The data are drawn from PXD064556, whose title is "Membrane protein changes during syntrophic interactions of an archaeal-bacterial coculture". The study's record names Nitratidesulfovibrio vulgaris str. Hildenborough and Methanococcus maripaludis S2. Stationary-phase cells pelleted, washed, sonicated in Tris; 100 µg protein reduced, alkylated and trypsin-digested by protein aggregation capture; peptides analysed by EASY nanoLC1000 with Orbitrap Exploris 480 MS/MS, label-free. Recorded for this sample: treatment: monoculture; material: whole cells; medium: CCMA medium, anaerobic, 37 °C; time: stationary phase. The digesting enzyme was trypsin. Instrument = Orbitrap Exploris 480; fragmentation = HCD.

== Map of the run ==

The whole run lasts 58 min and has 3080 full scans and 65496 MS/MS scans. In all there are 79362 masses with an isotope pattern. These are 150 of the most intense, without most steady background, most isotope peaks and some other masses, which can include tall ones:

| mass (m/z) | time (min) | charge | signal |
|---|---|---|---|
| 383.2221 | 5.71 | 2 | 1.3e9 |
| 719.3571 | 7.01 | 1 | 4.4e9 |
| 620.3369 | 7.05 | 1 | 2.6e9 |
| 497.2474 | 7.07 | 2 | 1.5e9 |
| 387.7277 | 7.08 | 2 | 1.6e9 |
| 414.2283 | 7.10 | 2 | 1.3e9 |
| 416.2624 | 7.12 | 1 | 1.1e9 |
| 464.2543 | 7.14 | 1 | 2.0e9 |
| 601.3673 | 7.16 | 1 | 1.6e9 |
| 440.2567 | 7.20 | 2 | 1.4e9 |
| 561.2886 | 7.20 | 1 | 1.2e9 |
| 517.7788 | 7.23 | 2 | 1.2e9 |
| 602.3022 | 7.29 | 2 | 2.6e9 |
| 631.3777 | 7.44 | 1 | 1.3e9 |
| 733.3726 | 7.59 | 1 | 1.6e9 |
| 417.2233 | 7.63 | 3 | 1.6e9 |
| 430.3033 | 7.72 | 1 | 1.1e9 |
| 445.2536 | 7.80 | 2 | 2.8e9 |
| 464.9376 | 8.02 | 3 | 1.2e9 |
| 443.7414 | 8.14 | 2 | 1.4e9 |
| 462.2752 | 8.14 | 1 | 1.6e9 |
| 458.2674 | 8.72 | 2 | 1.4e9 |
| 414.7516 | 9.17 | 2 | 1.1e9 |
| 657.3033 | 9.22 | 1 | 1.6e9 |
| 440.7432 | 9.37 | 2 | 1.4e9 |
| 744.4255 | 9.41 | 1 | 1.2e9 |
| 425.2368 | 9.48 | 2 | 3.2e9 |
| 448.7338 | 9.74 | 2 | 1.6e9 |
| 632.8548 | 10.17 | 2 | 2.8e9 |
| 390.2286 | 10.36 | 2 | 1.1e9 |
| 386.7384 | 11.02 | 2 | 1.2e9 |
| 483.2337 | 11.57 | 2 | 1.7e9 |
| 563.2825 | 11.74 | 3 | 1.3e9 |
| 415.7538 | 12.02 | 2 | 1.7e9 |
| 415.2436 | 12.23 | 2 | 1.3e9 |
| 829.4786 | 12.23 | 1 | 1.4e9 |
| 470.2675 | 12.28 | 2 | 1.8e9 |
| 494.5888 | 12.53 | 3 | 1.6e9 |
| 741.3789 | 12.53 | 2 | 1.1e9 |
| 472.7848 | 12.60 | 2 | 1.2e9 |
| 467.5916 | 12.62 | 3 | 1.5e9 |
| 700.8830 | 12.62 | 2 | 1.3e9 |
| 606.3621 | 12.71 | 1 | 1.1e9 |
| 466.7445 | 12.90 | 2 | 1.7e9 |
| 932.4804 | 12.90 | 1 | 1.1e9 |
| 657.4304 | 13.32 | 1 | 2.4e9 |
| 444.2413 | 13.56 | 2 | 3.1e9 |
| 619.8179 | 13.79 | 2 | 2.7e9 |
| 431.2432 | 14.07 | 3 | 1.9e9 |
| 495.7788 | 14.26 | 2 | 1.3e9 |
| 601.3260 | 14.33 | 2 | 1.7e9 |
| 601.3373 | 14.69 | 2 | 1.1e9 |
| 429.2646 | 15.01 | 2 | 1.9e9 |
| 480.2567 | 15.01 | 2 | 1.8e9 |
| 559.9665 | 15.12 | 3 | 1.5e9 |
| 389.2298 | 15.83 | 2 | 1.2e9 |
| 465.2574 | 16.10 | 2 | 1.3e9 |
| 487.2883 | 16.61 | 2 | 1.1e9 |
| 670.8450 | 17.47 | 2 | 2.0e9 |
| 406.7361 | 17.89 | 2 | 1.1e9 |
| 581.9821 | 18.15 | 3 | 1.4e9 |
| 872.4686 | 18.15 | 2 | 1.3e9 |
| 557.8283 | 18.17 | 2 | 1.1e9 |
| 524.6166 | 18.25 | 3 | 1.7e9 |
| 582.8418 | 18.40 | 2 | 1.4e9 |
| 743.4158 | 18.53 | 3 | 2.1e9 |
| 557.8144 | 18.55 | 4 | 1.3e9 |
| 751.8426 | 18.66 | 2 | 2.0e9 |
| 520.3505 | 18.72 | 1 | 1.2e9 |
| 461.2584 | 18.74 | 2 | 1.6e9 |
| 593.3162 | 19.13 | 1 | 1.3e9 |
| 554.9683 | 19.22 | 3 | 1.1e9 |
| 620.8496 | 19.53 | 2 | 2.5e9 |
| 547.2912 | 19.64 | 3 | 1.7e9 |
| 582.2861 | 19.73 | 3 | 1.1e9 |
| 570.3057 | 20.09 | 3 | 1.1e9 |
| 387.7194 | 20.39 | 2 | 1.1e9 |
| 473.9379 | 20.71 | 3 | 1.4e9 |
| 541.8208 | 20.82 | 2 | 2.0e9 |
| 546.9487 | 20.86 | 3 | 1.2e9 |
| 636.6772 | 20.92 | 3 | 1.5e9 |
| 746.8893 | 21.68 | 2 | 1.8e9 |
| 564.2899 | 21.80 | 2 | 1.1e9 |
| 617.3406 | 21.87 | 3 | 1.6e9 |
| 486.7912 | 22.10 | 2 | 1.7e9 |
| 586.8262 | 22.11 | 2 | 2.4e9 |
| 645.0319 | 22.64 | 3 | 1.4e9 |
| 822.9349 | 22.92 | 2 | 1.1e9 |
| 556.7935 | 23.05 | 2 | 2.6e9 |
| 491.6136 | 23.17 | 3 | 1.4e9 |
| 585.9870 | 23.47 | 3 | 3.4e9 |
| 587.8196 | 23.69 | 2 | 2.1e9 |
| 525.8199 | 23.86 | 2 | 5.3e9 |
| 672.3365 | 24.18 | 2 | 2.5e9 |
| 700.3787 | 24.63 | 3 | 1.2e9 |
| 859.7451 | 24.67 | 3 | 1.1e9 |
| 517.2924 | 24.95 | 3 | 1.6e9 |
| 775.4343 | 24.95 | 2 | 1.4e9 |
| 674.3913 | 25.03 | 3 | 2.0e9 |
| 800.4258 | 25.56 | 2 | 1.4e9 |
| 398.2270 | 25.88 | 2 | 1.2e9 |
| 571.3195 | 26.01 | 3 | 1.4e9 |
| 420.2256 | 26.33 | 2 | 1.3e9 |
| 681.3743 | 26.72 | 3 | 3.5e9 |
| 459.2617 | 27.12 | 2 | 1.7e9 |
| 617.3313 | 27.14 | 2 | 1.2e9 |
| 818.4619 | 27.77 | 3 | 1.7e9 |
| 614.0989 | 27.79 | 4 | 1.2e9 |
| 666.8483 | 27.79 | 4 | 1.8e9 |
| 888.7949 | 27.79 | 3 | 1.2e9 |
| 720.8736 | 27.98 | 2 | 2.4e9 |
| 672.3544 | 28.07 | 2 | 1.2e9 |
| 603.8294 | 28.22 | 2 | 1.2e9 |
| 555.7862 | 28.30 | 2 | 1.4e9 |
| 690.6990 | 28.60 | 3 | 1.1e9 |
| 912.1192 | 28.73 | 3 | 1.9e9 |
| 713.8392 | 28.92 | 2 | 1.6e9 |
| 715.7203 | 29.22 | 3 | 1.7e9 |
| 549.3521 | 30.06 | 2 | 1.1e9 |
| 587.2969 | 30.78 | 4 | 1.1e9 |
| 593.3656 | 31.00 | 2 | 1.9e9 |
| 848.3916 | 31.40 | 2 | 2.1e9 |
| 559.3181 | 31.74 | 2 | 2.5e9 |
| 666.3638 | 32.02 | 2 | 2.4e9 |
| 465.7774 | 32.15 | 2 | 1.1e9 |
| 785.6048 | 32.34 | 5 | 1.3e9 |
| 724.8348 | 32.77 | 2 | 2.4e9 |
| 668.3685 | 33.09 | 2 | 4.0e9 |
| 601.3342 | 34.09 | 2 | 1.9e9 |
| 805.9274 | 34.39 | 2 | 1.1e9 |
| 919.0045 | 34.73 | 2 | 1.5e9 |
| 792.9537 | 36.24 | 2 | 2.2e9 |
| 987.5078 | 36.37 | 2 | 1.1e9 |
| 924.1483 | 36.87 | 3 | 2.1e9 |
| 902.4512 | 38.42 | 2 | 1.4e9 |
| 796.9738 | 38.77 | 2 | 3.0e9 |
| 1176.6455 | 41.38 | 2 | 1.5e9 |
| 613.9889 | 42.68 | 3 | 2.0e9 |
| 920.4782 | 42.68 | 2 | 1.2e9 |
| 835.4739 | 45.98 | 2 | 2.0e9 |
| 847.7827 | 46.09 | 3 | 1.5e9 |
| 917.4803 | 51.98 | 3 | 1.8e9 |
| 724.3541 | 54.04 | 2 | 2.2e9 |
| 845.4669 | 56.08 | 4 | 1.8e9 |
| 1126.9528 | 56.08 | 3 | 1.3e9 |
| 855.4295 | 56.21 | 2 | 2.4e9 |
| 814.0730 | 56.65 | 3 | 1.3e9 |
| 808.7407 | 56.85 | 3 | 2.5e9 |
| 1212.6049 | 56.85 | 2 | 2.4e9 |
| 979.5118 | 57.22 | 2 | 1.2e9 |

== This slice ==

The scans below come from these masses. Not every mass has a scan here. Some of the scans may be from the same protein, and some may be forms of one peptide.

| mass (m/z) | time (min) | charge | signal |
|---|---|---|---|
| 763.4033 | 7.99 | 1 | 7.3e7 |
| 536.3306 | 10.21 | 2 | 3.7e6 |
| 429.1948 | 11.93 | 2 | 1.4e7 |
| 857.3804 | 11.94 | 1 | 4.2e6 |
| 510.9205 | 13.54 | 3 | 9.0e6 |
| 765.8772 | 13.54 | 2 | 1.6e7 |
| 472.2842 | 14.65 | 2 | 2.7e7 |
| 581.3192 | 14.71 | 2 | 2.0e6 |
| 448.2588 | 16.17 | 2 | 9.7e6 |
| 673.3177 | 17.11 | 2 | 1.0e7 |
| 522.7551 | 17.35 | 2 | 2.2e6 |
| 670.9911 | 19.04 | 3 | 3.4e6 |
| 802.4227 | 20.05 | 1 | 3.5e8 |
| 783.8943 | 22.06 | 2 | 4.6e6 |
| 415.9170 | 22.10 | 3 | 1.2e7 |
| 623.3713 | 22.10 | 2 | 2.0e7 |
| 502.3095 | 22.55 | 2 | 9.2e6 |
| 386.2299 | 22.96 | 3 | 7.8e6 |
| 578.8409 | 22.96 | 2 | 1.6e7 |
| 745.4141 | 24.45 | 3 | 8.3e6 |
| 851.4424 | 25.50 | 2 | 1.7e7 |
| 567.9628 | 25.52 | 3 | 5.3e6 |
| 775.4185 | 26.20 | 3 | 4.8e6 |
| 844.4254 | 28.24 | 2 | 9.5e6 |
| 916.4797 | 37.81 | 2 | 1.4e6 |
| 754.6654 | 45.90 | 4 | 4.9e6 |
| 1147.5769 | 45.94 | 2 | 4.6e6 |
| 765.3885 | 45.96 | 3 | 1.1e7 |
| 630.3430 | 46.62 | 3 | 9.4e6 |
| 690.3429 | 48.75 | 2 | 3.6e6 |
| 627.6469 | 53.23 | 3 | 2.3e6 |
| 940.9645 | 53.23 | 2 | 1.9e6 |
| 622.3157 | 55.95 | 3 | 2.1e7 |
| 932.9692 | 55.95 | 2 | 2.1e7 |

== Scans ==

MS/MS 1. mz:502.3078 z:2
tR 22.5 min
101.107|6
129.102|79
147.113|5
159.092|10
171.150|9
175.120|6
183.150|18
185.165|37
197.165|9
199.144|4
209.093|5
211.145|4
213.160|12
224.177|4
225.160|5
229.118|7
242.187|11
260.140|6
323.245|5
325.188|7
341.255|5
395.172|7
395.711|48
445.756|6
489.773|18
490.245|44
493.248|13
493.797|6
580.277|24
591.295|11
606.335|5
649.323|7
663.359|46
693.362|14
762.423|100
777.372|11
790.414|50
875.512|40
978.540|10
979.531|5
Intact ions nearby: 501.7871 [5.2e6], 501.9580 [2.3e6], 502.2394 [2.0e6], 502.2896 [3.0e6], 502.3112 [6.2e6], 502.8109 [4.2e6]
Suggested sequence: KLVGIFGNR - 99%
From: Bifunctional NADP phosphatase/NAD kinase (MMP1489, Q6LX63)
Peak labels: {"y1": 175.120, "y4": 493.248, "y5": 606.335, "y6": 663.359, "y7": 762.423, "y8": 875.512, "b2": 242.187, "b3": 341.255, "b2-H2O": 224.177, "b2-NH3": 225.160, "b3-H2O": 323.245, "a1": 101.107, "precursor-NH3++": 493.797}

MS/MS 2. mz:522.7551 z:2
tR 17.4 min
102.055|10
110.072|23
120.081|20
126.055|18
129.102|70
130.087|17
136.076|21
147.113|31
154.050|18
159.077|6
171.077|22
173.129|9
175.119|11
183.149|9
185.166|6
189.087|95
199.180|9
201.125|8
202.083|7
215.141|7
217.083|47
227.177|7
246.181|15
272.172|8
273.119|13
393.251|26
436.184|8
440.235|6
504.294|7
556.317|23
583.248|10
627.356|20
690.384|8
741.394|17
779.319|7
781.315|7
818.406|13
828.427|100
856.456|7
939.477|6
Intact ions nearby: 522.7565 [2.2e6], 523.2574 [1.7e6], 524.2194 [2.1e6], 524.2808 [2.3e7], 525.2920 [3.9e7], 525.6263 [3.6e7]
Suggested sequence: SESNAYFVK - 99%
From: Bifunctional NADP phosphatase/NAD kinase (MMP1489, Q6LX63)
Peak labels: {"y1": 147.113, "y2": 246.181, "y3": 393.251, "y4": 556.317, "y5": 627.356, "y6": 741.394, "y7": 828.427, "b2": 217.083, "y1-H2O": 129.102, "y1-NH3": 130.087, "b7-H2O": 781.315, "a2": 189.087, "internal-SN": 202.083, "internal-SNA": 273.119, "internal-SNAY": 436.184, "E immonium": 102.055, "F immonium": 120.081, "Y immonium": 136.076}

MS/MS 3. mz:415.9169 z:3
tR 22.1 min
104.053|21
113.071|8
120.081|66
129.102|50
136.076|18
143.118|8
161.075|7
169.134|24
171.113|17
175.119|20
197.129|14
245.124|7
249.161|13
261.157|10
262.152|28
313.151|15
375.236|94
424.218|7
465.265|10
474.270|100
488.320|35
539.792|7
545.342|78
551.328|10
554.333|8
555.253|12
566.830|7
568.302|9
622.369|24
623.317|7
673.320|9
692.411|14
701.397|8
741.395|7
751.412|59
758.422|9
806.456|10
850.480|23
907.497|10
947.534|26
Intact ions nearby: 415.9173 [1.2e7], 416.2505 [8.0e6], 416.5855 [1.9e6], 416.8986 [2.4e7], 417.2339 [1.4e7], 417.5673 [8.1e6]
Suggested sequence: IKPTNFGIISR - 99%
From: Bifunctional NADP phosphatase/NAD kinase (MMP1489, Q6LX63)
Peak labels: {"y1": 175.119, "y2": 262.152, "y3": 375.236, "y4": 488.320, "y5": 545.342, "y6": 692.411, "y7": 806.456, "y8": 907.497, "y10++": 566.830, "b5": 554.333, "b6": 701.397, "b7": 758.422, "y2-NH3": 245.124, "b7-NH3": 741.395, "internal-PTN": 313.151, "F immonium": 120.081}
Probable second peptide in the scan: IGMPVEATFRK (3+, m/z 416.90): b2 171.113, y4 551.328, y5 622.369, y6 751.412, y7 850.480, y8 947.534

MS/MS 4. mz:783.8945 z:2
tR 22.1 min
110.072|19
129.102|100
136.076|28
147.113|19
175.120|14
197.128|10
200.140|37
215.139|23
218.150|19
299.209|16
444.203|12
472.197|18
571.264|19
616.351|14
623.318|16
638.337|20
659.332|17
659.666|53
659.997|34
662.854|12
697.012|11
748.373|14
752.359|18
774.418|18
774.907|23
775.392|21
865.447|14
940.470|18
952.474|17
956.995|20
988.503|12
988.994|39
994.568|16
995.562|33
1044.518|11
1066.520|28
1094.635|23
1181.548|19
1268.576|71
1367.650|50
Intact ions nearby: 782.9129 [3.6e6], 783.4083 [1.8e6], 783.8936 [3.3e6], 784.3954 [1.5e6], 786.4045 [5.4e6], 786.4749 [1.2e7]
Suggested sequence: KAVESTENTM(+15.99)EIAK - 50%; something unlisted - 50%
From: Sec-independent protein translocase protein TatA (HNP90_001190, A0A7J9PLD2), if the peptide is right
Peak labels: {"y1": 147.113, "y2": 218.150, "y11": 1268.576, "y12": 1367.650, "b2": 200.140, "b3": 299.209, "y1-H2O": 129.102, "y9-CH4SO": 988.503}

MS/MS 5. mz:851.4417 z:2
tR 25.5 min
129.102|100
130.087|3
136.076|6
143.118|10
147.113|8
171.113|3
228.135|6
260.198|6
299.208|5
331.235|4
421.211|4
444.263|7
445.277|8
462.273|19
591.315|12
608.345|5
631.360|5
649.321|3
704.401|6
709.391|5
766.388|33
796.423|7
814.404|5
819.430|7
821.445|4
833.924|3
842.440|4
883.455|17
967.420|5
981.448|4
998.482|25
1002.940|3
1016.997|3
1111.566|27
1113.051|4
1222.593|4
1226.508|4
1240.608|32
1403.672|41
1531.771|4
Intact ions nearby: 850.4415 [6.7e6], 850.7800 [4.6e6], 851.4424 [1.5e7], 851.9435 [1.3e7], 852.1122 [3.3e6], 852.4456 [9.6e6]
Suggested sequence: GIKYELDSSTYNALK - 99%
From: Bifunctional NADP phosphatase/NAD kinase (MMP1489, Q6LX63)
Peak labels: {"y1": 147.113, "y2": 260.198, "y3": 331.235, "y4": 445.277, "y5": 608.345, "y6": 709.391, "y7": 796.423, "y8": 883.455, "y9": 998.482, "y10": 1111.566, "y11": 1240.608, "y12": 1403.672, "y13": 1531.771, "y13++": 766.388, "b2": 171.113, "b3": 299.208, "b4": 462.273, "b5": 591.315, "b6": 704.401, "b7": 819.430, "y1-H2O": 129.102, "y1-NH3": 130.087, "y9-NH3": 981.448, "y11-H2O": 1222.593, "b4-H2O": 444.263, "a2": 143.118, "precursor-H2O++": 842.440, "internal-KYE": 421.211, "Y immonium": 136.076}

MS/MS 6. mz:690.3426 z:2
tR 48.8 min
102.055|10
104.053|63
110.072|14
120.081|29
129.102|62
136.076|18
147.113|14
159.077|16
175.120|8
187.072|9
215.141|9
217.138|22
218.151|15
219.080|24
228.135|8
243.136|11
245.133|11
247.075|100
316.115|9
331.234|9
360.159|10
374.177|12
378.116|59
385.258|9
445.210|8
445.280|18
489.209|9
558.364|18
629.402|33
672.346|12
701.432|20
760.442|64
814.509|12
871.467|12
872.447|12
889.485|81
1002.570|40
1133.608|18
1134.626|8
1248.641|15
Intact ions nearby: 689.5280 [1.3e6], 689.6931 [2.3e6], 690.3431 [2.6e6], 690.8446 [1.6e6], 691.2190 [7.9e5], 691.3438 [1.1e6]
Suggested sequence: MDMLEMALNIAK - 99%
From: Bifunctional NADP phosphatase/NAD kinase (MMP1489, Q6LX63)
Peak labels: {"y1": 147.113, "y2": 218.151, "y3": 331.234, "y4": 445.280, "y5": 558.364, "y6": 629.402, "y7": 760.442, "y8": 889.485, "y9": 1002.570, "y10": 1133.608, "y11": 1248.641, "b2": 247.075, "b3": 378.116, "y1-H2O": 129.102, "y8-H2O": 871.467, "a2": 219.080, "internal-LE-CO": 215.141, "internal-ML-CO": 217.138, "internal-LN": 228.135, "internal-LE": 243.136, "internal-ML": 245.133, "internal-DML": 360.159, "internal-MLE": 374.177, "internal-LEMA": 445.210, "E immonium": 102.055, "M immonium": 104.053}

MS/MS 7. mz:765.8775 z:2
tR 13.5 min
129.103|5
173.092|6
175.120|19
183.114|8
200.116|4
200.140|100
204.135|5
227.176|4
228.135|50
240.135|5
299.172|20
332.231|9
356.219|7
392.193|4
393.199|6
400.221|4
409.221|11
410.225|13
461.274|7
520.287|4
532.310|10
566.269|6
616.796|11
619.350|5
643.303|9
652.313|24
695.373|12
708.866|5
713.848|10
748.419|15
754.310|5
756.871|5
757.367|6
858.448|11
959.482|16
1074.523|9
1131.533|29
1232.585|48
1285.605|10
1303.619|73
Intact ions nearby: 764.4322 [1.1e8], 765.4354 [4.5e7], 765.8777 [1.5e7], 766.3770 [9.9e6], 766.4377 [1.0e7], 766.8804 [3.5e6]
Suggested sequence: NIATGDTYYAEKGK - 99%
From: Bifunctional NADP phosphatase/NAD kinase (MMP1489, Q6LX63)
Peak labels: {"y2": 204.135, "y3": 332.231, "y4": 461.274, "y5": 532.310, "y6": 695.373, "y7": 858.448, "y8": 959.482, "y9": 1074.523, "y10": 1131.533, "y10++": 566.269, "y11": 1232.585, "y11++": 616.796, "y12": 1303.619, "y12++": 652.313, "y13++": 708.866, "b2": 228.135, "b3": 299.172, "b4": 400.221, "y1-H2O": 129.103, "y12-H2O": 1285.605, "y12-H2O++": 643.303, "a2": 200.140, "precursor-H2O++": 756.871, "precursor-NH3++": 757.367, "internal-AT": 173.092}

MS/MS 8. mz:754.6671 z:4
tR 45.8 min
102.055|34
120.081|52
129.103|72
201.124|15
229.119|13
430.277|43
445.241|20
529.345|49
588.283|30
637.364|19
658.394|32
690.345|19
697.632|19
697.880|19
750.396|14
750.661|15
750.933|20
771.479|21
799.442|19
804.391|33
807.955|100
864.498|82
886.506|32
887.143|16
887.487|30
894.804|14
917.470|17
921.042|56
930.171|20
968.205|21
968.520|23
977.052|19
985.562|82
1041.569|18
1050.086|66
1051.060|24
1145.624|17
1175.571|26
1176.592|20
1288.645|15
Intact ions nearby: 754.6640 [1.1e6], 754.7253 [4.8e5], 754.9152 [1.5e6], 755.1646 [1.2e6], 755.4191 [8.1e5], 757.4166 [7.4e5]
Suggested sequence: IDKFADNLEELINNLKMKDLEVGVVR - 99%
From: Bifunctional NADP phosphatase/NAD kinase (MMP1489, Q6LX63)
Peak labels: {"y4": 430.277, "y5": 529.345, "y6": 658.394, "y7": 771.479, "y8": 886.506, "y10": 1145.624, "y11++": 637.364, "y13++": 750.933, "y14++": 807.955, "y15++": 864.498, "y16++": 921.042, "y17++": 985.562, "y18++": 1050.086, "y23+++": 887.143, "y24++++": 697.632, "b2": 229.119, "b6": 690.345, "b7": 804.391, "b8": 917.470, "b10": 1175.571, "b10++": 588.283, "b11": 1288.645, "y14-NH3++": 799.442, "y17-NH3++": 977.052, "y18-NH3++": 1041.569, "a2": 201.124, "precursor-NH3++++": 750.396, "E immonium": 102.055, "F immonium": 120.081, "y24++++ M+1": 697.880}

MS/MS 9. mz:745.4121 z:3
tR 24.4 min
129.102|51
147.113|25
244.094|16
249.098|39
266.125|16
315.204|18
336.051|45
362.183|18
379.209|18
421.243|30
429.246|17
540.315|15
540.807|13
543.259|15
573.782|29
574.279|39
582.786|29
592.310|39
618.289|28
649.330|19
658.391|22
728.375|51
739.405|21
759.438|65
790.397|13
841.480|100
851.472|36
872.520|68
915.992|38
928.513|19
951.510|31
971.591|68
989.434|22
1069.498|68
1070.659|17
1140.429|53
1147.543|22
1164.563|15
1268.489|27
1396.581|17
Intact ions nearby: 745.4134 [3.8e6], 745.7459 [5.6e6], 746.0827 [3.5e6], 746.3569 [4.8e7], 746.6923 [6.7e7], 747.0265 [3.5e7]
Suggested sequence: QHILNDSLNEVVITTKNPAK - 99%
From: Bifunctional NADP phosphatase/NAD kinase (MMP1489, Q6LX63)
Peak labels: {"y1": 147.113, "y3": 315.204, "y4": 429.246, "y6": 658.391, "y7": 759.438, "y8": 872.520, "y9": 971.591, "y10": 1070.659, "y17++": 928.513, "b2": 266.125, "b3": 379.209, "b10": 1164.563, "b10++": 582.786, "y1-H2O": 129.102, "y5-NH3": 540.315, "b2-NH3": 249.098, "b3-NH3": 362.183, "b10-NH3": 1147.543, "b10-H2O++": 573.782, "b10-NH3++": 574.279, "b17-H2O++": 951.510, "precursor-H2O+++": 739.405, "internal-NE": 244.094}

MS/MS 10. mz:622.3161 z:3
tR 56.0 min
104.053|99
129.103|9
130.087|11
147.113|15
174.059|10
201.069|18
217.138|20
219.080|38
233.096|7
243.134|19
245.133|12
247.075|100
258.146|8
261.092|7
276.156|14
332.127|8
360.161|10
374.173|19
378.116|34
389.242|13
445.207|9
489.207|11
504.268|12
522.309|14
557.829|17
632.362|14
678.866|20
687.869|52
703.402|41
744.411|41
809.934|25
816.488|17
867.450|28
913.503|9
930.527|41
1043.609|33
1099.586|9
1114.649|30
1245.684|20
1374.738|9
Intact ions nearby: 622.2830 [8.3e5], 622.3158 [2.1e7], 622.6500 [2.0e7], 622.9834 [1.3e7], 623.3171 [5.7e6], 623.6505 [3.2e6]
Against scan 6, this peptide measures about 485.26 Da heavier. The peaks in common include scan 6's b2, b3 and y1. Moved by the same mass: that scan's y2 to 703.402 (y6 here), y3 to 816.488 (y7 here), y4 to 930.527 (y8 here), y5 to 1043.609 (y9 here), y6 to 1114.649 (y10 here).
Suggested sequence: MDMLEMALNIAKDIEK - 99%
From: Bifunctional NADP phosphatase/NAD kinase (MMP1489, Q6LX63)
Peak labels: {"y1": 147.113, "y2": 276.156, "y3": 389.242, "y4": 504.268, "y5": 632.362, "y6": 703.402, "y7": 816.488, "y8": 930.527, "y9": 1043.609, "y9++": 522.309, "y10": 1114.649, "y10++": 557.829, "y11": 1245.684, "y12": 1374.738, "y12++": 687.869, "y13++": 744.411, "y14++": 809.934, "y15++": 867.450, "b2": 247.075, "b3": 378.116, "y1-H2O": 129.103, "y1-NH3": 130.087, "y2-H2O": 258.146, "y8-NH3": 913.503, "y12-H2O++": 678.866, "a2": 219.080, "internal-ML-CO": 217.138, "internal-EM-CO": 233.096, "internal-LE": 243.134, "internal-ML": 245.133, "internal-EM": 261.092, "internal-EMA": 332.127, "internal-DML": 360.161, "internal-MLE": 374.173, "M immonium": 104.053}

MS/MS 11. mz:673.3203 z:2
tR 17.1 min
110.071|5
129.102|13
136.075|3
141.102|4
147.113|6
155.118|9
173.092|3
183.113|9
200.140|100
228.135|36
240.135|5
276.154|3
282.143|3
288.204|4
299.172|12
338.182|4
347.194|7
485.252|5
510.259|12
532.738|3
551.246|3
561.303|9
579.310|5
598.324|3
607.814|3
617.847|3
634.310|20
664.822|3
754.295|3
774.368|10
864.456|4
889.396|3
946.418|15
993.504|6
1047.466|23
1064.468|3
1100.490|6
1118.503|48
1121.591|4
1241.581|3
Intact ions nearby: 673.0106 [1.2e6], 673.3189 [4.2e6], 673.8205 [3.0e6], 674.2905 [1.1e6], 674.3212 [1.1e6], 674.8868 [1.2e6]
Against scan 7, the neutral mass is about 185.11 Da lighter. Recurring here: scan 7's b2 and b3. Shifted by that mass: scan 7's y3 to 147.113 (y1 here), y4 to 276.154 (y2 here), y5 to 347.194 (y3 here), y6 to 510.259 (y4 here), y8 to 774.368 (y6 here).
Suggested sequence: NIATGDTYYAEK - 99%
From: Bifunctional NADP phosphatase/NAD kinase (MMP1489, Q6LX63)
Peak labels: {"y1": 147.113, "y2": 276.154, "y3": 347.194, "y4": 510.259, "y6": 774.368, "y7": 889.396, "y8": 946.418, "y9": 1047.466, "y10": 1118.503, "b2": 228.135, "b3": 299.172, "y1-H2O": 129.102, "y10-H2O": 1100.490, "y10-NH3++": 551.246, "b3-NH3": 282.143, "a2": 200.140, "internal-AT": 173.092, "Y immonium": 136.075}

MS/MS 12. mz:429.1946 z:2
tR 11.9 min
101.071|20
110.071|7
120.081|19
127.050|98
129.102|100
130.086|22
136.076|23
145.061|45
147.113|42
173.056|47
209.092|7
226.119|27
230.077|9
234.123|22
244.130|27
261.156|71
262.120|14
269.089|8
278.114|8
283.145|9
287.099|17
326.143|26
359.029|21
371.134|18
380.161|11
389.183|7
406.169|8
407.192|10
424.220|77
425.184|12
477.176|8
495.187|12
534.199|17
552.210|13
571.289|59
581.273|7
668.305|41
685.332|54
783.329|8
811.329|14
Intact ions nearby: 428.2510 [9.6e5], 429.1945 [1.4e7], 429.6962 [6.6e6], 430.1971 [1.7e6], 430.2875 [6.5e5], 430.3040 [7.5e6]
Suggested sequence: GDNFYNK - 99%
From: Bifunctional NADP phosphatase/NAD kinase (MMP1489, Q6LX63)
Peak labels: {"y1": 147.113, "y2": 261.156, "y3": 424.220, "y4": 571.289, "y5": 685.332, "b2": 173.056, "b3": 287.099, "y1-H2O": 129.102, "y1-NH3": 130.086, "y2-NH3": 244.130, "y3-NH3": 407.192, "y5-NH3": 668.305, "y6-NH3": 783.329, "b3-H2O": 269.089, "a2": 145.061, "internal-DN": 230.077, "internal-NF-CO": 234.123, "internal-NF": 262.120, "internal-YN": 278.114, "internal-NFY": 425.184, "F immonium": 120.081, "Y immonium": 136.076}

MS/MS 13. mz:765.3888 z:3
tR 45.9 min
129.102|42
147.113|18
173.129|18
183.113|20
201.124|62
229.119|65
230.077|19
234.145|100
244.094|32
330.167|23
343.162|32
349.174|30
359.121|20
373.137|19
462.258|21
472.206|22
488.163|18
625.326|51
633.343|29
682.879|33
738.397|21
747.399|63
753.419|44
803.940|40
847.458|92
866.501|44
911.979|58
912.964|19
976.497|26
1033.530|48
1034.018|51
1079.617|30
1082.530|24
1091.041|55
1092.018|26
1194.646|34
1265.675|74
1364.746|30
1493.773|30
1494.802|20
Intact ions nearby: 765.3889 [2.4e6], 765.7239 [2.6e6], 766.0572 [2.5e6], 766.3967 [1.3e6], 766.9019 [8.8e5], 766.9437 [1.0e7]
Suggested sequence: IDNEESIEVADNVIKYLDSK - 99%
From: Bifunctional NADP phosphatase/NAD kinase (MMP1489, Q6LX63)
Peak labels: {"y1": 147.113, "y2": 234.145, "y3": 349.174, "y4": 462.258, "y5": 625.326, "y6": 753.419, "y7": 866.501, "y9": 1079.617, "y10": 1194.646, "y11": 1265.675, "y11++": 633.343, "y12": 1364.746, "y12++": 682.879, "y13++": 747.399, "y14++": 803.940, "y15++": 847.458, "y16++": 911.979, "y17++": 976.497, "y18++": 1033.530, "y19++": 1091.041, "b2": 229.119, "b3": 343.162, "b4": 472.206, "y1-H2O": 129.102, "y13-H2O++": 738.397, "y19-NH3++": 1082.530, "a2": 201.124, "internal-DN": 230.077, "internal-NE": 244.094, "internal-ESI": 330.167, "internal-DNE": 359.121, "internal-NEE": 373.137, "internal-DNEE": 488.163}

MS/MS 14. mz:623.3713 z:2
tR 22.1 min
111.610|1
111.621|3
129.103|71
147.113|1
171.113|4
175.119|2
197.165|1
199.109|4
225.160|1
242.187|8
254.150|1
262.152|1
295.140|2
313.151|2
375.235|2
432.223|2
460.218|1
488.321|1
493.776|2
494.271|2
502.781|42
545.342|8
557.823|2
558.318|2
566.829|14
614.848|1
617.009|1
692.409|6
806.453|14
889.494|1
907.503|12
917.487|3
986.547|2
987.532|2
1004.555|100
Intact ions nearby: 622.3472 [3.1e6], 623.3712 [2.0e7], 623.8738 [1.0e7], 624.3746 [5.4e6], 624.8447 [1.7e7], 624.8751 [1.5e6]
The same neutral mass as scan 3, at another charge and at about the same time. Shared peaks include that scan's y2, y3, y4, y5, y6, y7, y8 and y10++.
Suggested sequence: IKPTNFGIISR - 99%
From: Bifunctional NADP phosphatase/NAD kinase (MMP1489, Q6LX63)
Peak labels: {"y1": 175.119, "y2": 262.152, "y3": 375.235, "y4": 488.321, "y5": 545.342, "y6": 692.409, "y7": 806.453, "y8": 907.503, "y9": 1004.555, "y9++": 502.781, "y10++": 566.829, "b2": 242.187, "y8-H2O": 889.494, "y9-H2O": 986.547, "y9-NH3": 987.532, "y9-H2O++": 493.776, "y9-NH3++": 494.271, "y10-H2O++": 557.823, "y10-NH3++": 558.318, "b2-NH3": 225.160, "internal-GI": 171.113, "internal-PT": 199.109, "internal-PTN-H2O": 295.140, "internal-PTN": 313.151, "internal-NFGI": 432.223, "internal-PTNF": 460.218}

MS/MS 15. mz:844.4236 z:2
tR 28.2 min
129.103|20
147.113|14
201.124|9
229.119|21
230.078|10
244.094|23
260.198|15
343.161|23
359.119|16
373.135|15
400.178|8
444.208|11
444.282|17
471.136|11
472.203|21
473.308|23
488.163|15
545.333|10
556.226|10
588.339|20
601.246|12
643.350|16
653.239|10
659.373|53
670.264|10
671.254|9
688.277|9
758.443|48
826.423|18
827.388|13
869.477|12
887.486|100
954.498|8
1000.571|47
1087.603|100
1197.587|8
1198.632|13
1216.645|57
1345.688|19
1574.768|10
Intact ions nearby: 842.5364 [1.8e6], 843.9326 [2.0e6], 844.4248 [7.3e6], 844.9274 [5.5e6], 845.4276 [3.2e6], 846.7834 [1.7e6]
Against scan 13, the neutral mass is about 606.31 Da lighter. Shared peaks include that scan's b2, b3, b4 and y1. Shifted by that mass: that scan's y9 to 473.308 (y4 here), y10 to 588.339 (y5 here), y11 to 659.373 (y6 here), y12 to 758.443 (y7 here).
Suggested sequence: IDNEESIEVADNVIK - 99%
From: Bifunctional NADP phosphatase/NAD kinase (MMP1489, Q6LX63)
Peak labels: {"y1": 147.113, "y2": 260.198, "y4": 473.308, "y5": 588.339, "y6": 659.373, "y7": 758.443, "y8": 887.486, "y9": 1000.571, "y10": 1087.603, "y11": 1216.645, "y12": 1345.688, "y14": 1574.768, "b2": 229.119, "b3": 343.161, "b4": 472.203, "b5": 601.246, "b6": 688.277, "y1-H2O": 129.103, "y8-H2O": 869.477, "y11-H2O": 1198.632, "b6-H2O": 670.264, "b6-NH3": 671.254, "a2": 201.124, "a4": 444.208, "internal-DN": 230.078, "internal-NE": 244.094, "internal-DNE": 359.119, "internal-NEE": 373.135, "internal-DNEE": 488.163}

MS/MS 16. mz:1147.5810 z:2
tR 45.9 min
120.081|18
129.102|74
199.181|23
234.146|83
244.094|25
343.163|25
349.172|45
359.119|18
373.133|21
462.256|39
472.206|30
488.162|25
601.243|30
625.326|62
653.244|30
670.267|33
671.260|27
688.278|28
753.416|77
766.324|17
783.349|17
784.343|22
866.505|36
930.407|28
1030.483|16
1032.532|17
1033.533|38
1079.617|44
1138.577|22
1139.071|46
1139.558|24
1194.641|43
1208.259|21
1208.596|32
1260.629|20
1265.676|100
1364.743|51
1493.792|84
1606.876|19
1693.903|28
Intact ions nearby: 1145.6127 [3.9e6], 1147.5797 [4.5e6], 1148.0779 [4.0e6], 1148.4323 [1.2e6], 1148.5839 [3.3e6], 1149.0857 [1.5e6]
Same neutral mass as scan 13, at another charge and at about the same time. Shared peaks include that scan's y5, y6, y7, y9, y10, y11, y12 and y18++.
Suggested sequence: IDNEESIEVADNVIKYLDSK - 99%
From: Bifunctional NADP phosphatase/NAD kinase (MMP1489, Q6LX63)
Peak labels: {"y2": 234.146, "y3": 349.172, "y4": 462.256, "y5": 625.326, "y6": 753.416, "y7": 866.505, "y9": 1079.617, "y10": 1194.641, "y11": 1265.676, "y12": 1364.743, "y13": 1493.792, "y14": 1606.876, "y15": 1693.903, "y18++": 1033.533, "b3": 343.163, "b4": 472.206, "b5": 601.243, "b6": 688.278, "b8": 930.407, "y1-H2O": 129.102, "b6-H2O": 670.267, "b6-NH3": 671.260, "b7-H2O": 783.349, "b7-NH3": 784.343, "precursor-H2O++": 1138.577, "precursor-NH3++": 1139.071, "internal-NE": 244.094, "internal-DNE": 359.119, "internal-DNEE": 488.162}

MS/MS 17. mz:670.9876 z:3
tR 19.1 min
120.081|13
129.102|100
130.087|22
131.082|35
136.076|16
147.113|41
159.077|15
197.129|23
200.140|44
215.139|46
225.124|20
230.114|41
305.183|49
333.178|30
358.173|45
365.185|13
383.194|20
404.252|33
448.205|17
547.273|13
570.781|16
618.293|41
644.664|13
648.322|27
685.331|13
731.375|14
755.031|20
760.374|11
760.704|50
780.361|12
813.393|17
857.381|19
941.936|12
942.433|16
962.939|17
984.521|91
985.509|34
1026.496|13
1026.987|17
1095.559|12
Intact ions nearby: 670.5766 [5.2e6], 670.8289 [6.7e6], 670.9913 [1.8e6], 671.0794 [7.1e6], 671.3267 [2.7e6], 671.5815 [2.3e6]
Suggested sequence: KSESNAYFVKGDNFYNK - 90%
From: Bifunctional NADP phosphatase/NAD kinase (MMP1489, Q6LX63)
Peak labels: {"y1": 147.113, "y2++": 131.082, "y5": 685.331, "y7": 857.381, "y16++": 941.936, "b7": 780.361, "b9": 1026.496, "y1-H2O": 129.102, "y1-NH3": 130.087, "F immonium": 120.081, "Y immonium": 136.076, "y16++ M+1": 942.433}

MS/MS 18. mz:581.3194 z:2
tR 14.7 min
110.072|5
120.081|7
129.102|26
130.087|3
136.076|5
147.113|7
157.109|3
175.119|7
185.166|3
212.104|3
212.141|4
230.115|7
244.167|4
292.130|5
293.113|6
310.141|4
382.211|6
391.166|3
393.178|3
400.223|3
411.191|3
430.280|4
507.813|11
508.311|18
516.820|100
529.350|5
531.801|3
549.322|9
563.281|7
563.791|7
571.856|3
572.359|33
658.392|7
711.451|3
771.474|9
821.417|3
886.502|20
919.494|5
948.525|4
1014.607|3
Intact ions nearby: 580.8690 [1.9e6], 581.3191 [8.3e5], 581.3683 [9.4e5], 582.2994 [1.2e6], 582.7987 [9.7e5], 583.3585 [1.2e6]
Against scan 8, the neutral mass is about 1854.02 Da lighter. The peaks in common include scan 8's y4, y5, y6, y7 and y8.
Suggested sequence: M(+15.99)KDLEVGVVR - 99%
From: Bifunctional NADP phosphatase/NAD kinase (MMP1489, Q6LX63)
Peak labels: {"y1": 175.119, "y4": 430.280, "y5": 529.350, "y6": 658.392, "y7": 771.474, "y8": 886.502, "y9": 1014.607, "b3": 391.166, "y1-H2O": 157.109, "b2-CH4SO": 212.141, "precursor-CH4SO++": 549.322}

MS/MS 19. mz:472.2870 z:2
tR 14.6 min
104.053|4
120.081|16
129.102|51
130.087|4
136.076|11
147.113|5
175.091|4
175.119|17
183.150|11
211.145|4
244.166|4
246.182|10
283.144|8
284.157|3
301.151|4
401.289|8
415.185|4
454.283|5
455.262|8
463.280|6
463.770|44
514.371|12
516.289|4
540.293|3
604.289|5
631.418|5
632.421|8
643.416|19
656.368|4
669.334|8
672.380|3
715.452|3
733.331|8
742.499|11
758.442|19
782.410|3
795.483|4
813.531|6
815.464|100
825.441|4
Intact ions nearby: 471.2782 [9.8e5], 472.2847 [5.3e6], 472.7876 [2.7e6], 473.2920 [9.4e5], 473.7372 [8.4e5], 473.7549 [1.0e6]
Suggested sequence: KGDEIILR - 99%
From: Bifunctional NADP phosphatase/NAD kinase (MMP1489, Q6LX63)
Peak labels: {"y1": 175.119, "y3": 401.289, "y4": 514.371, "y5": 643.416, "y6": 758.442, "y7": 815.464, "b3": 301.151, "b6": 656.368, "b3-H2O": 283.144, "precursor-H2O++": 463.280, "precursor-NH3++": 463.770, "internal-GDEI": 415.185}

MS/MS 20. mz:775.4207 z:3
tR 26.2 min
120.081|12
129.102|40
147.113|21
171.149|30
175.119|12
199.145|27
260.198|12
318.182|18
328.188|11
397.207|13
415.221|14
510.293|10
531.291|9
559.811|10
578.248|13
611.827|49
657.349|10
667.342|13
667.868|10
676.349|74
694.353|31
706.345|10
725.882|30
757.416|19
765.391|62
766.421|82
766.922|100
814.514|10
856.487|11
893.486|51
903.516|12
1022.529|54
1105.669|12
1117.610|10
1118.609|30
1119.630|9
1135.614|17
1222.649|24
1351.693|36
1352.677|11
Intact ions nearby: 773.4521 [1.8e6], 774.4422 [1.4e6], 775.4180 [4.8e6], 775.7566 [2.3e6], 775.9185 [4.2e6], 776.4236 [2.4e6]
Suggested sequence: LSDGKQHILNDSLNEVVITTK - 60%; something unlisted - 40%
From: Bifunctional NADP phosphatase/NAD kinase (MMP1489, Q6LX63), if the peptide is right
Peak labels: {"y1": 147.113, "y8": 903.516, "y1-H2O": 129.102}

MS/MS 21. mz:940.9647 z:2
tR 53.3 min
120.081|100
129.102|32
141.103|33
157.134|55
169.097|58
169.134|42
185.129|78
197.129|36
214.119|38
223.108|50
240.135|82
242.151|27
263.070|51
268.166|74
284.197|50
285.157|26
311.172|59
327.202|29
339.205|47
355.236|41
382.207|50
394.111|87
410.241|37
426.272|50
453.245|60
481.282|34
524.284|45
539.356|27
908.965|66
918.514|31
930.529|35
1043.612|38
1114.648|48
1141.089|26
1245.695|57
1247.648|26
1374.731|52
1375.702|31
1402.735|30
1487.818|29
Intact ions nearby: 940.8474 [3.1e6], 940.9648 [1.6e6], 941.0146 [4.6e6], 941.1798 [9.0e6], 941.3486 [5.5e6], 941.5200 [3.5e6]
Relative to scan 10, the neutral mass is about 15.99 Da heavier. Shared peaks include that scan's y8, y9, y10, y11 and y12. Shifted by that mass: scan 10's b2 to 263.070, b3 to 394.111.
Suggested sequence: M(+15.99)DMLEMALNIAKDIEK - 85%; something unlisted - 15%
From: Bifunctional NADP phosphatase/NAD kinase (MMP1489, Q6LX63)
Peak labels: {"y8": 930.529, "y9": 1043.612, "y10": 1114.648, "y11": 1245.695, "y12": 1374.731, "y13": 1487.818, "b2": 263.070, "b3": 394.111, "y1-H2O": 129.102, "precursor-CH4SO++": 908.965}

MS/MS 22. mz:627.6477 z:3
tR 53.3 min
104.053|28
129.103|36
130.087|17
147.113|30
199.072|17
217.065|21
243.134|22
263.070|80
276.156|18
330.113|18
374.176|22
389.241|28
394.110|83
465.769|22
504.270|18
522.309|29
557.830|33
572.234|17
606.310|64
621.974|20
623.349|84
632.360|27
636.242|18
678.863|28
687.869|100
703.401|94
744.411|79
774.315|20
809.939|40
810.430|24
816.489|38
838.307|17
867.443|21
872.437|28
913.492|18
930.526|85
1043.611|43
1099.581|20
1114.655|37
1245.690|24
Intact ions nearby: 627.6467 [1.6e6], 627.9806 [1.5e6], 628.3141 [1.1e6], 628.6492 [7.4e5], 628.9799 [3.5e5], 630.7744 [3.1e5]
Same neutral mass as scan 21, at another charge and at about the same time. Recurring here: that scan's b2, b3, y8, y9, y10 and y11.
Suggested sequence: M(+15.99)DMLEMALNIAKDIEK - 99%
From: Bifunctional NADP phosphatase/NAD kinase (MMP1489, Q6LX63)
Peak labels: {"y1": 147.113, "y2": 276.156, "y3": 389.241, "y4": 504.270, "y5": 632.360, "y6": 703.401, "y7": 816.489, "y8": 930.526, "y8++": 465.769, "y9": 1043.611, "y9++": 522.309, "y10": 1114.655, "y10++": 557.830, "y11": 1245.690, "y11++": 623.349, "y12++": 687.869, "y13++": 744.411, "y14++": 809.939, "y15++": 867.443, "b2": 263.070, "b3": 394.110, "b5": 636.242, "b7": 838.307, "y1-H2O": 129.103, "y1-NH3": 130.087, "y8-NH3": 913.492, "y12-H2O++": 678.863, "b2-CH4SO": 199.072, "b3-CH4SO": 330.113, "b7-CH4SO": 774.315, "precursor-CH4SO+++": 606.310, "precursor-NH3+++": 621.974, "internal-LE": 243.134, "internal-MLE": 374.176, "M immonium": 104.053}

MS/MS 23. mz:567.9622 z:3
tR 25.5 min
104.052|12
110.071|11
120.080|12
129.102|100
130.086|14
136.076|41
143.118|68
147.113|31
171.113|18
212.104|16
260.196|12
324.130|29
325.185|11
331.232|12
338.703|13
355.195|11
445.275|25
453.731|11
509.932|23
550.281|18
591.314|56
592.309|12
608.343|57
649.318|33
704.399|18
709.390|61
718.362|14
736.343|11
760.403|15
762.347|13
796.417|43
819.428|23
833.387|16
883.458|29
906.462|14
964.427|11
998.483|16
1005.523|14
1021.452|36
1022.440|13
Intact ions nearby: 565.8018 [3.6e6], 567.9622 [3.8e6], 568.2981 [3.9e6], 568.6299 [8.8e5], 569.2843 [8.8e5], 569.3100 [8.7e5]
The same neutral mass as scan 5, in a different charge state and at about the same time. Recurring here: that scan's y2, y3, y4, y5, y6, y7, y8 and y9.
Suggested sequence: GIKYELDSSTYNALK - 99%
From: Bifunctional NADP phosphatase/NAD kinase (MMP1489, Q6LX63)
Peak labels: {"y1": 147.113, "y2": 260.196, "y3": 331.232, "y4": 445.275, "y5": 608.343, "y6": 709.390, "y6++": 355.195, "y7": 796.417, "y8": 883.458, "y9": 998.483, "b2": 171.113, "b5": 591.314, "b6": 704.399, "b7": 819.428, "b8": 906.462, "b8++": 453.731, "y1-H2O": 129.102, "y1-NH3": 130.086, "a2": 143.118, "Y immonium": 136.076}

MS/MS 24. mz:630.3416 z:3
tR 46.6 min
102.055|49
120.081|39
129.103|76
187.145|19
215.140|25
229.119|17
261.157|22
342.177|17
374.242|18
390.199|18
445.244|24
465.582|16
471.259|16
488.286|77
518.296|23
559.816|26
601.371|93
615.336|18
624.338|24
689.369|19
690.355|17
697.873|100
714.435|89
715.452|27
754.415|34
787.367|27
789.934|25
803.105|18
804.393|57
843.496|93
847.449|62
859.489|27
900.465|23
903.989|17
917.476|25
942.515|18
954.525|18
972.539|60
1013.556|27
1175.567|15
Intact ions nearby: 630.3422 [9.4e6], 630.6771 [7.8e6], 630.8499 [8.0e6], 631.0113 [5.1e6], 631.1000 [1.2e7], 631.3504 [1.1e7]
Relative to scan 8, the neutral mass is about 1126.64 Da lighter. The peaks in common include that scan's b2, b6, b7, b8 and b10.
Suggested sequence: IDKFADNLEELINNLK - 99%
From: Bifunctional NADP phosphatase/NAD kinase (MMP1489, Q6LX63)
Peak labels: {"y3": 374.242, "y4": 488.286, "y5": 601.371, "y7": 843.496, "y8": 972.539, "b2": 229.119, "b6": 690.355, "b7": 804.393, "b8": 917.476, "b10": 1175.567, "y1-H2O": 129.103, "y4-NH3": 471.259, "y8-H2O": 954.525, "b7-NH3": 787.367, "precursor-H2O+++": 624.338, "internal-INN": 342.177, "E immonium": 102.055, "F immonium": 120.081}
Probable second peptide in the scan: LTEKELIDALFEMKDILKENK (4+, m/z 630.85): b2 215.140, y2 261.157, y3 390.199, y4 518.296, y7 859.489, b8 942.515, b9 1013.556

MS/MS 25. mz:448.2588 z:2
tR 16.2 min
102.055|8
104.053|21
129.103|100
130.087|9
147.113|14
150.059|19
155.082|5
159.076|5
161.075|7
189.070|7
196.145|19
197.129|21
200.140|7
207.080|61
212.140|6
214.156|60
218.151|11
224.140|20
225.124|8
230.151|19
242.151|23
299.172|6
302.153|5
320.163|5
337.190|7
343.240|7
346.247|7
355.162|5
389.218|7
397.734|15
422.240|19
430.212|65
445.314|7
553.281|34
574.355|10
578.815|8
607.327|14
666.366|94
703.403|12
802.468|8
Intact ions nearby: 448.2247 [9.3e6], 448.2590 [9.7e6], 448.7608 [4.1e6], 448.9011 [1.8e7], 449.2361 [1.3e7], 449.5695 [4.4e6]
Suggested sequence: TKLMGFAK - 99%
From: Bifunctional NADP phosphatase/NAD kinase (MMP1489, Q6LX63)
Peak labels: {"y1": 147.113, "y2": 218.151, "y4": 422.240, "y5": 553.281, "y6": 666.366, "y7++": 397.734, "b2": 230.151, "y1-H2O": 129.103, "y1-NH3": 130.087, "y2-H2O": 200.140, "y7-NH3++": 389.218, "b2-H2O": 212.140, "internal-LMG": 302.153, "M immonium": 104.053}
Probable second peptide in the scan: MGPEQVEEVAKK (3+, m/z 448.90): b2 189.070, y3 346.247, y4 445.314, y5 574.355, y6 703.403, y7 802.468

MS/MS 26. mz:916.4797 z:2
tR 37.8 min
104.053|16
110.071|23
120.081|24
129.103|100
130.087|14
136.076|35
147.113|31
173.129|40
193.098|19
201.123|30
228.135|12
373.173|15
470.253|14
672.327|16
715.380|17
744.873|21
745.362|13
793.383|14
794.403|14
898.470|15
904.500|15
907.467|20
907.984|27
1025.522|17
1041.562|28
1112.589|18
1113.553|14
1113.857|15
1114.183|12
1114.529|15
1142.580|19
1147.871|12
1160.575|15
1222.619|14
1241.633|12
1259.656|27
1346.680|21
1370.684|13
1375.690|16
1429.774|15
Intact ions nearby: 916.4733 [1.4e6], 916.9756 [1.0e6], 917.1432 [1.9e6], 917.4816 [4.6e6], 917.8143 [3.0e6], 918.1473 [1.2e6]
Suggested sequence: DSSIGLFAHDISIDTLK - 45%; DSSIGLFAHDISLDTLK - 45%
From: Bifunctional NADP phosphatase/NAD kinase (MMP1489, Q6LX63)
Peak labels for the first candidate: {"y1": 147.113, "y8": 904.500, "y9": 1041.562, "y10": 1112.589, "y11": 1259.656, "y13": 1429.774, "y13++": 715.380, "y1-H2O": 129.103, "y1-NH3": 130.087, "y11-H2O": 1241.633, "precursor-H2O++": 907.467, "H immonium": 110.071, "F immonium": 120.081}

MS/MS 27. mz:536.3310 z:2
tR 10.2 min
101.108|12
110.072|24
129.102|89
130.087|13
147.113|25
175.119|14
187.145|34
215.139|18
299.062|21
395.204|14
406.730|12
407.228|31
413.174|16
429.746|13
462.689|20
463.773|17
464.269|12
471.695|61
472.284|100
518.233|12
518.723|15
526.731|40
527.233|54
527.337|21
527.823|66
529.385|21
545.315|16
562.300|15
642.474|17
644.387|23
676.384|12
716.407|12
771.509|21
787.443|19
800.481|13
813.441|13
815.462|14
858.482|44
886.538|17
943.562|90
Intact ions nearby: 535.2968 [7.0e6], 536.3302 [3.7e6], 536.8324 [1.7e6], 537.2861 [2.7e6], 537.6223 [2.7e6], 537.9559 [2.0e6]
Compared with scan 19, this peptide measures about 128.09 Da heavier. Moved by the same mass: that scan's y3 to 529.385 (y4 here), y4 to 642.474 (y5 here), y5 to 771.509 (y6 here), y6 to 886.538 (y7 here), y7 to 943.562 (y8 here).
Suggested sequence: KGDEIILRK - 99%
From: Bifunctional NADP phosphatase/NAD kinase (MMP1489, Q6LX63)
Peak labels: {"y1": 147.113, "y4": 529.385, "y5": 642.474, "y6": 771.509, "y7": 886.538, "y8": 943.562, "y8++": 472.284, "y1-H2O": 129.102, "y1-NH3": 130.087, "y8-NH3++": 463.773, "a1": 101.108, "precursor-NH3++": 527.823}

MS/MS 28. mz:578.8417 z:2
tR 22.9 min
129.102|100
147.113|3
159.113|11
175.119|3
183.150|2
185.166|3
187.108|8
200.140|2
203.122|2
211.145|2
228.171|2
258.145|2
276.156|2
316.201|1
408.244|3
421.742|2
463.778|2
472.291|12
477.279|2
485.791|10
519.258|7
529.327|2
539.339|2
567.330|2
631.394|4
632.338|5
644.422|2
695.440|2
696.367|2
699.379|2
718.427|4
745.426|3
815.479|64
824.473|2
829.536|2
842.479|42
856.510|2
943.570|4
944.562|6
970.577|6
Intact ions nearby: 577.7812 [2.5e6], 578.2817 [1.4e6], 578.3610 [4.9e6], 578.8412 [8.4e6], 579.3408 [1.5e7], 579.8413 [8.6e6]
Suggested sequence: SVKPLIGWEK - 99%
From: Bifunctional NADP phosphatase/NAD kinase (MMP1489, Q6LX63)
Peak labels: {"y1": 147.113, "y2": 276.156, "y4": 519.258, "y5": 632.338, "y6": 745.426, "y7": 842.479, "y7++": 421.742, "y8": 970.577, "y8++": 485.791, "b2": 187.108, "b7": 695.440, "y1-H2O": 129.102, "y2-H2O": 258.145, "y7-H2O": 824.473, "y8-NH3++": 477.279, "a2": 159.113, "internal-PLIGW": 567.330}

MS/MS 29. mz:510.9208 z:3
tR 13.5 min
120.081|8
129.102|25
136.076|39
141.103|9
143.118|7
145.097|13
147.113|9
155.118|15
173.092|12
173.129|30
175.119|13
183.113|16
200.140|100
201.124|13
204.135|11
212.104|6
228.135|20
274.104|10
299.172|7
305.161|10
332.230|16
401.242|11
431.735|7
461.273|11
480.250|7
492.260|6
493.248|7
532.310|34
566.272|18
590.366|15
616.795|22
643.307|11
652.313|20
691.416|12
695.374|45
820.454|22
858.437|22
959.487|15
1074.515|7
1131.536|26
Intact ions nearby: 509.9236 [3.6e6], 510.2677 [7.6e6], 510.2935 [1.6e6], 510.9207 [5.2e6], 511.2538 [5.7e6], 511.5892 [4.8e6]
The same neutral mass as scan 7, in a different charge state and at about the same time. Recurring here: scan 7's y6, y7, y8, y9, y10, y10++, y11++ and y12++.
Suggested sequence: NIATGDTYYAEKGK - 99%
From: Bifunctional NADP phosphatase/NAD kinase (MMP1489, Q6LX63)
Peak labels: {"y1": 147.113, "y2": 204.135, "y3": 332.230, "y4": 461.273, "y5": 532.310, "y6": 695.374, "y7": 858.437, "y8": 959.487, "y8++": 480.250, "y9": 1074.515, "y10": 1131.536, "y10++": 566.272, "y11++": 616.795, "y12++": 652.313, "b2": 228.135, "b3": 299.172, "y1-H2O": 129.102, "y12-H2O++": 643.307, "a2": 200.140, "internal-AT-CO": 145.097, "internal-AT": 173.092, "internal-TGD": 274.104, "Y immonium": 136.076}

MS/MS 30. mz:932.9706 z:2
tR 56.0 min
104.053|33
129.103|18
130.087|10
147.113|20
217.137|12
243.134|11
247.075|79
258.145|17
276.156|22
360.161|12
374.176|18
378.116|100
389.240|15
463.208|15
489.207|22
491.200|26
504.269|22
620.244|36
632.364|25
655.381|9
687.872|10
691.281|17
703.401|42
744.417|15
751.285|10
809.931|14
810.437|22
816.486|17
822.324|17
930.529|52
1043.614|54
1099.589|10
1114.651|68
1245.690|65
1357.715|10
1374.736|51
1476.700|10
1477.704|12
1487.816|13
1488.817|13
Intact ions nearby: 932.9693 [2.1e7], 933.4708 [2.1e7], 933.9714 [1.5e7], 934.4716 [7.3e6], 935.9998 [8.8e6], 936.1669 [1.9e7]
Same neutral mass as scan 10, in a different charge state and at about the same time. Shared peaks include that scan's y8, y9, y10, y11, y12, y12++, y13++ and y14++.
Suggested sequence: MDMLEMALNIAKDIEK - 99%
From: Bifunctional NADP phosphatase/NAD kinase (MMP1489, Q6LX63)
Peak labels: {"y1": 147.113, "y2": 276.156, "y3": 389.240, "y4": 504.269, "y5": 632.364, "y6": 703.401, "y7": 816.486, "y8": 930.529, "y9": 1043.614, "y10": 1114.651, "y11": 1245.690, "y12": 1374.736, "y12++": 687.872, "y13": 1487.816, "y13++": 744.417, "y14++": 809.931, "b2": 247.075, "b3": 378.116, "b4": 491.200, "b5": 620.244, "b6": 751.285, "b7": 822.324, "b13": 1476.700, "y1-H2O": 129.103, "y1-NH3": 130.087, "y2-H2O": 258.145, "y12-NH3": 1357.715, "a4": 463.208, "internal-LE": 243.134, "internal-DML": 360.161, "internal-MLE": 374.176, "internal-DMLE": 489.207, "M immonium": 104.053, "y14++ M+1": 810.437, "b13 M+1": 1477.704, "y13 M+1": 1488.817}

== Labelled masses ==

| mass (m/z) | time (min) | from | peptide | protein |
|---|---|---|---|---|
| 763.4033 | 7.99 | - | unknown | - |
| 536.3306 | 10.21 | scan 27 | KGDEIILRK | MMP1489 |
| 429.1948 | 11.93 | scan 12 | GDNFYNK | MMP1489 |
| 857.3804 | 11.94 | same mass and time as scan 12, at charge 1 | GDNFYNK | MMP1489 |
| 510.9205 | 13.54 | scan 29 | NIATGDTYYAEKGK | MMP1489 |
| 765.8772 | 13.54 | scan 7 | NIATGDTYYAEKGK | MMP1489 |
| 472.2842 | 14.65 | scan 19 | KGDEIILR | MMP1489 |
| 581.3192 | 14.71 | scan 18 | M(+15.99)KDLEVGVVR | MMP1489 |
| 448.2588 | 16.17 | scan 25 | TKLMGFAK | MMP1489 |
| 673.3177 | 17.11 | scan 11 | NIATGDTYYAEK | MMP1489 |
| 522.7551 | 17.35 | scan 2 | SESNAYFVK | MMP1489 |
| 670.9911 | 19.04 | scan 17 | KSESNAYFVKGDNFYNK | MMP1489 |
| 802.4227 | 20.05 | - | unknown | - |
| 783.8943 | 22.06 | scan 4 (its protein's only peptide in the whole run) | KAVESTENTM(+15.99)EIAK (uncertain) | Sec-independent protein translocase protein TatA (A0A7J9PLD2), if the peptide is right (rests on one peptide) |
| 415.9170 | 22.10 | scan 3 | IKPTNFGIISR | MMP1489 |
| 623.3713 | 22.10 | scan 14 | IKPTNFGIISR | MMP1489 |
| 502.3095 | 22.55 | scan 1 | KLVGIFGNR | MMP1489 |
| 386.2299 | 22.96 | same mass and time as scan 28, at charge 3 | SVKPLIGWEK | MMP1489 |
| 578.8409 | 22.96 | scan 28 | SVKPLIGWEK | MMP1489 |
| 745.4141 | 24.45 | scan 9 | QHILNDSLNEVVITTKNPAK | MMP1489 |
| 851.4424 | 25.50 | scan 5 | GIKYELDSSTYNALK | MMP1489 |
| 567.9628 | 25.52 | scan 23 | GIKYELDSSTYNALK | MMP1489 |
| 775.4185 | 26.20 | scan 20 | LSDGKQHILNDSLNEVVITTK (uncertain) | MMP1489, if the peptide is right |
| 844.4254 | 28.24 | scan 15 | IDNEESIEVADNVIK | MMP1489 |
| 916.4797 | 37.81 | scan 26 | DSSIGLFAHDISIDTLK (I or L uncertain) | MMP1489 |
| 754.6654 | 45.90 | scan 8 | IDKFADNLEELINNLKMKDLEVGVVR | MMP1489 |
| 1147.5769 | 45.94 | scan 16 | IDNEESIEVADNVIKYLDSK | MMP1489 |
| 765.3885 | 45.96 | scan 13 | IDNEESIEVADNVIKYLDSK | MMP1489 |
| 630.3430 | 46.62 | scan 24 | IDKFADNLEELINNLK | MMP1489 |
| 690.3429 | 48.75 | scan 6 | MDMLEMALNIAK | MMP1489 |
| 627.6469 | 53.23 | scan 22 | M(+15.99)DMLEMALNIAKDIEK | MMP1489 |
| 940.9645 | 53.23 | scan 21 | M(+15.99)DMLEMALNIAKDIEK | MMP1489 |
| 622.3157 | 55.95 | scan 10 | MDMLEMALNIAKDIEK | MMP1489 |
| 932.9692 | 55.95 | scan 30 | MDMLEMALNIAKDIEK | MMP1489 |

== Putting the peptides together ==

- Scans 1, 2, 3, 5, 6, 7, 8, 9, 10, 11, 12, 13, 14, 15, 16, 17, 18, 19, 21, 22, 23, 24, 25, 26, 27, 28, 29 and 30: 21 peptides of Bifunctional NADP phosphatase/NAD kinase (MMP1489, Q6LX63). These scans cover residues 1-26, 109-148, 171-187, 274-282, 285-330, 409-416, 422-441 and 535-559 of its 566 residues. Scan 20 may belong here too.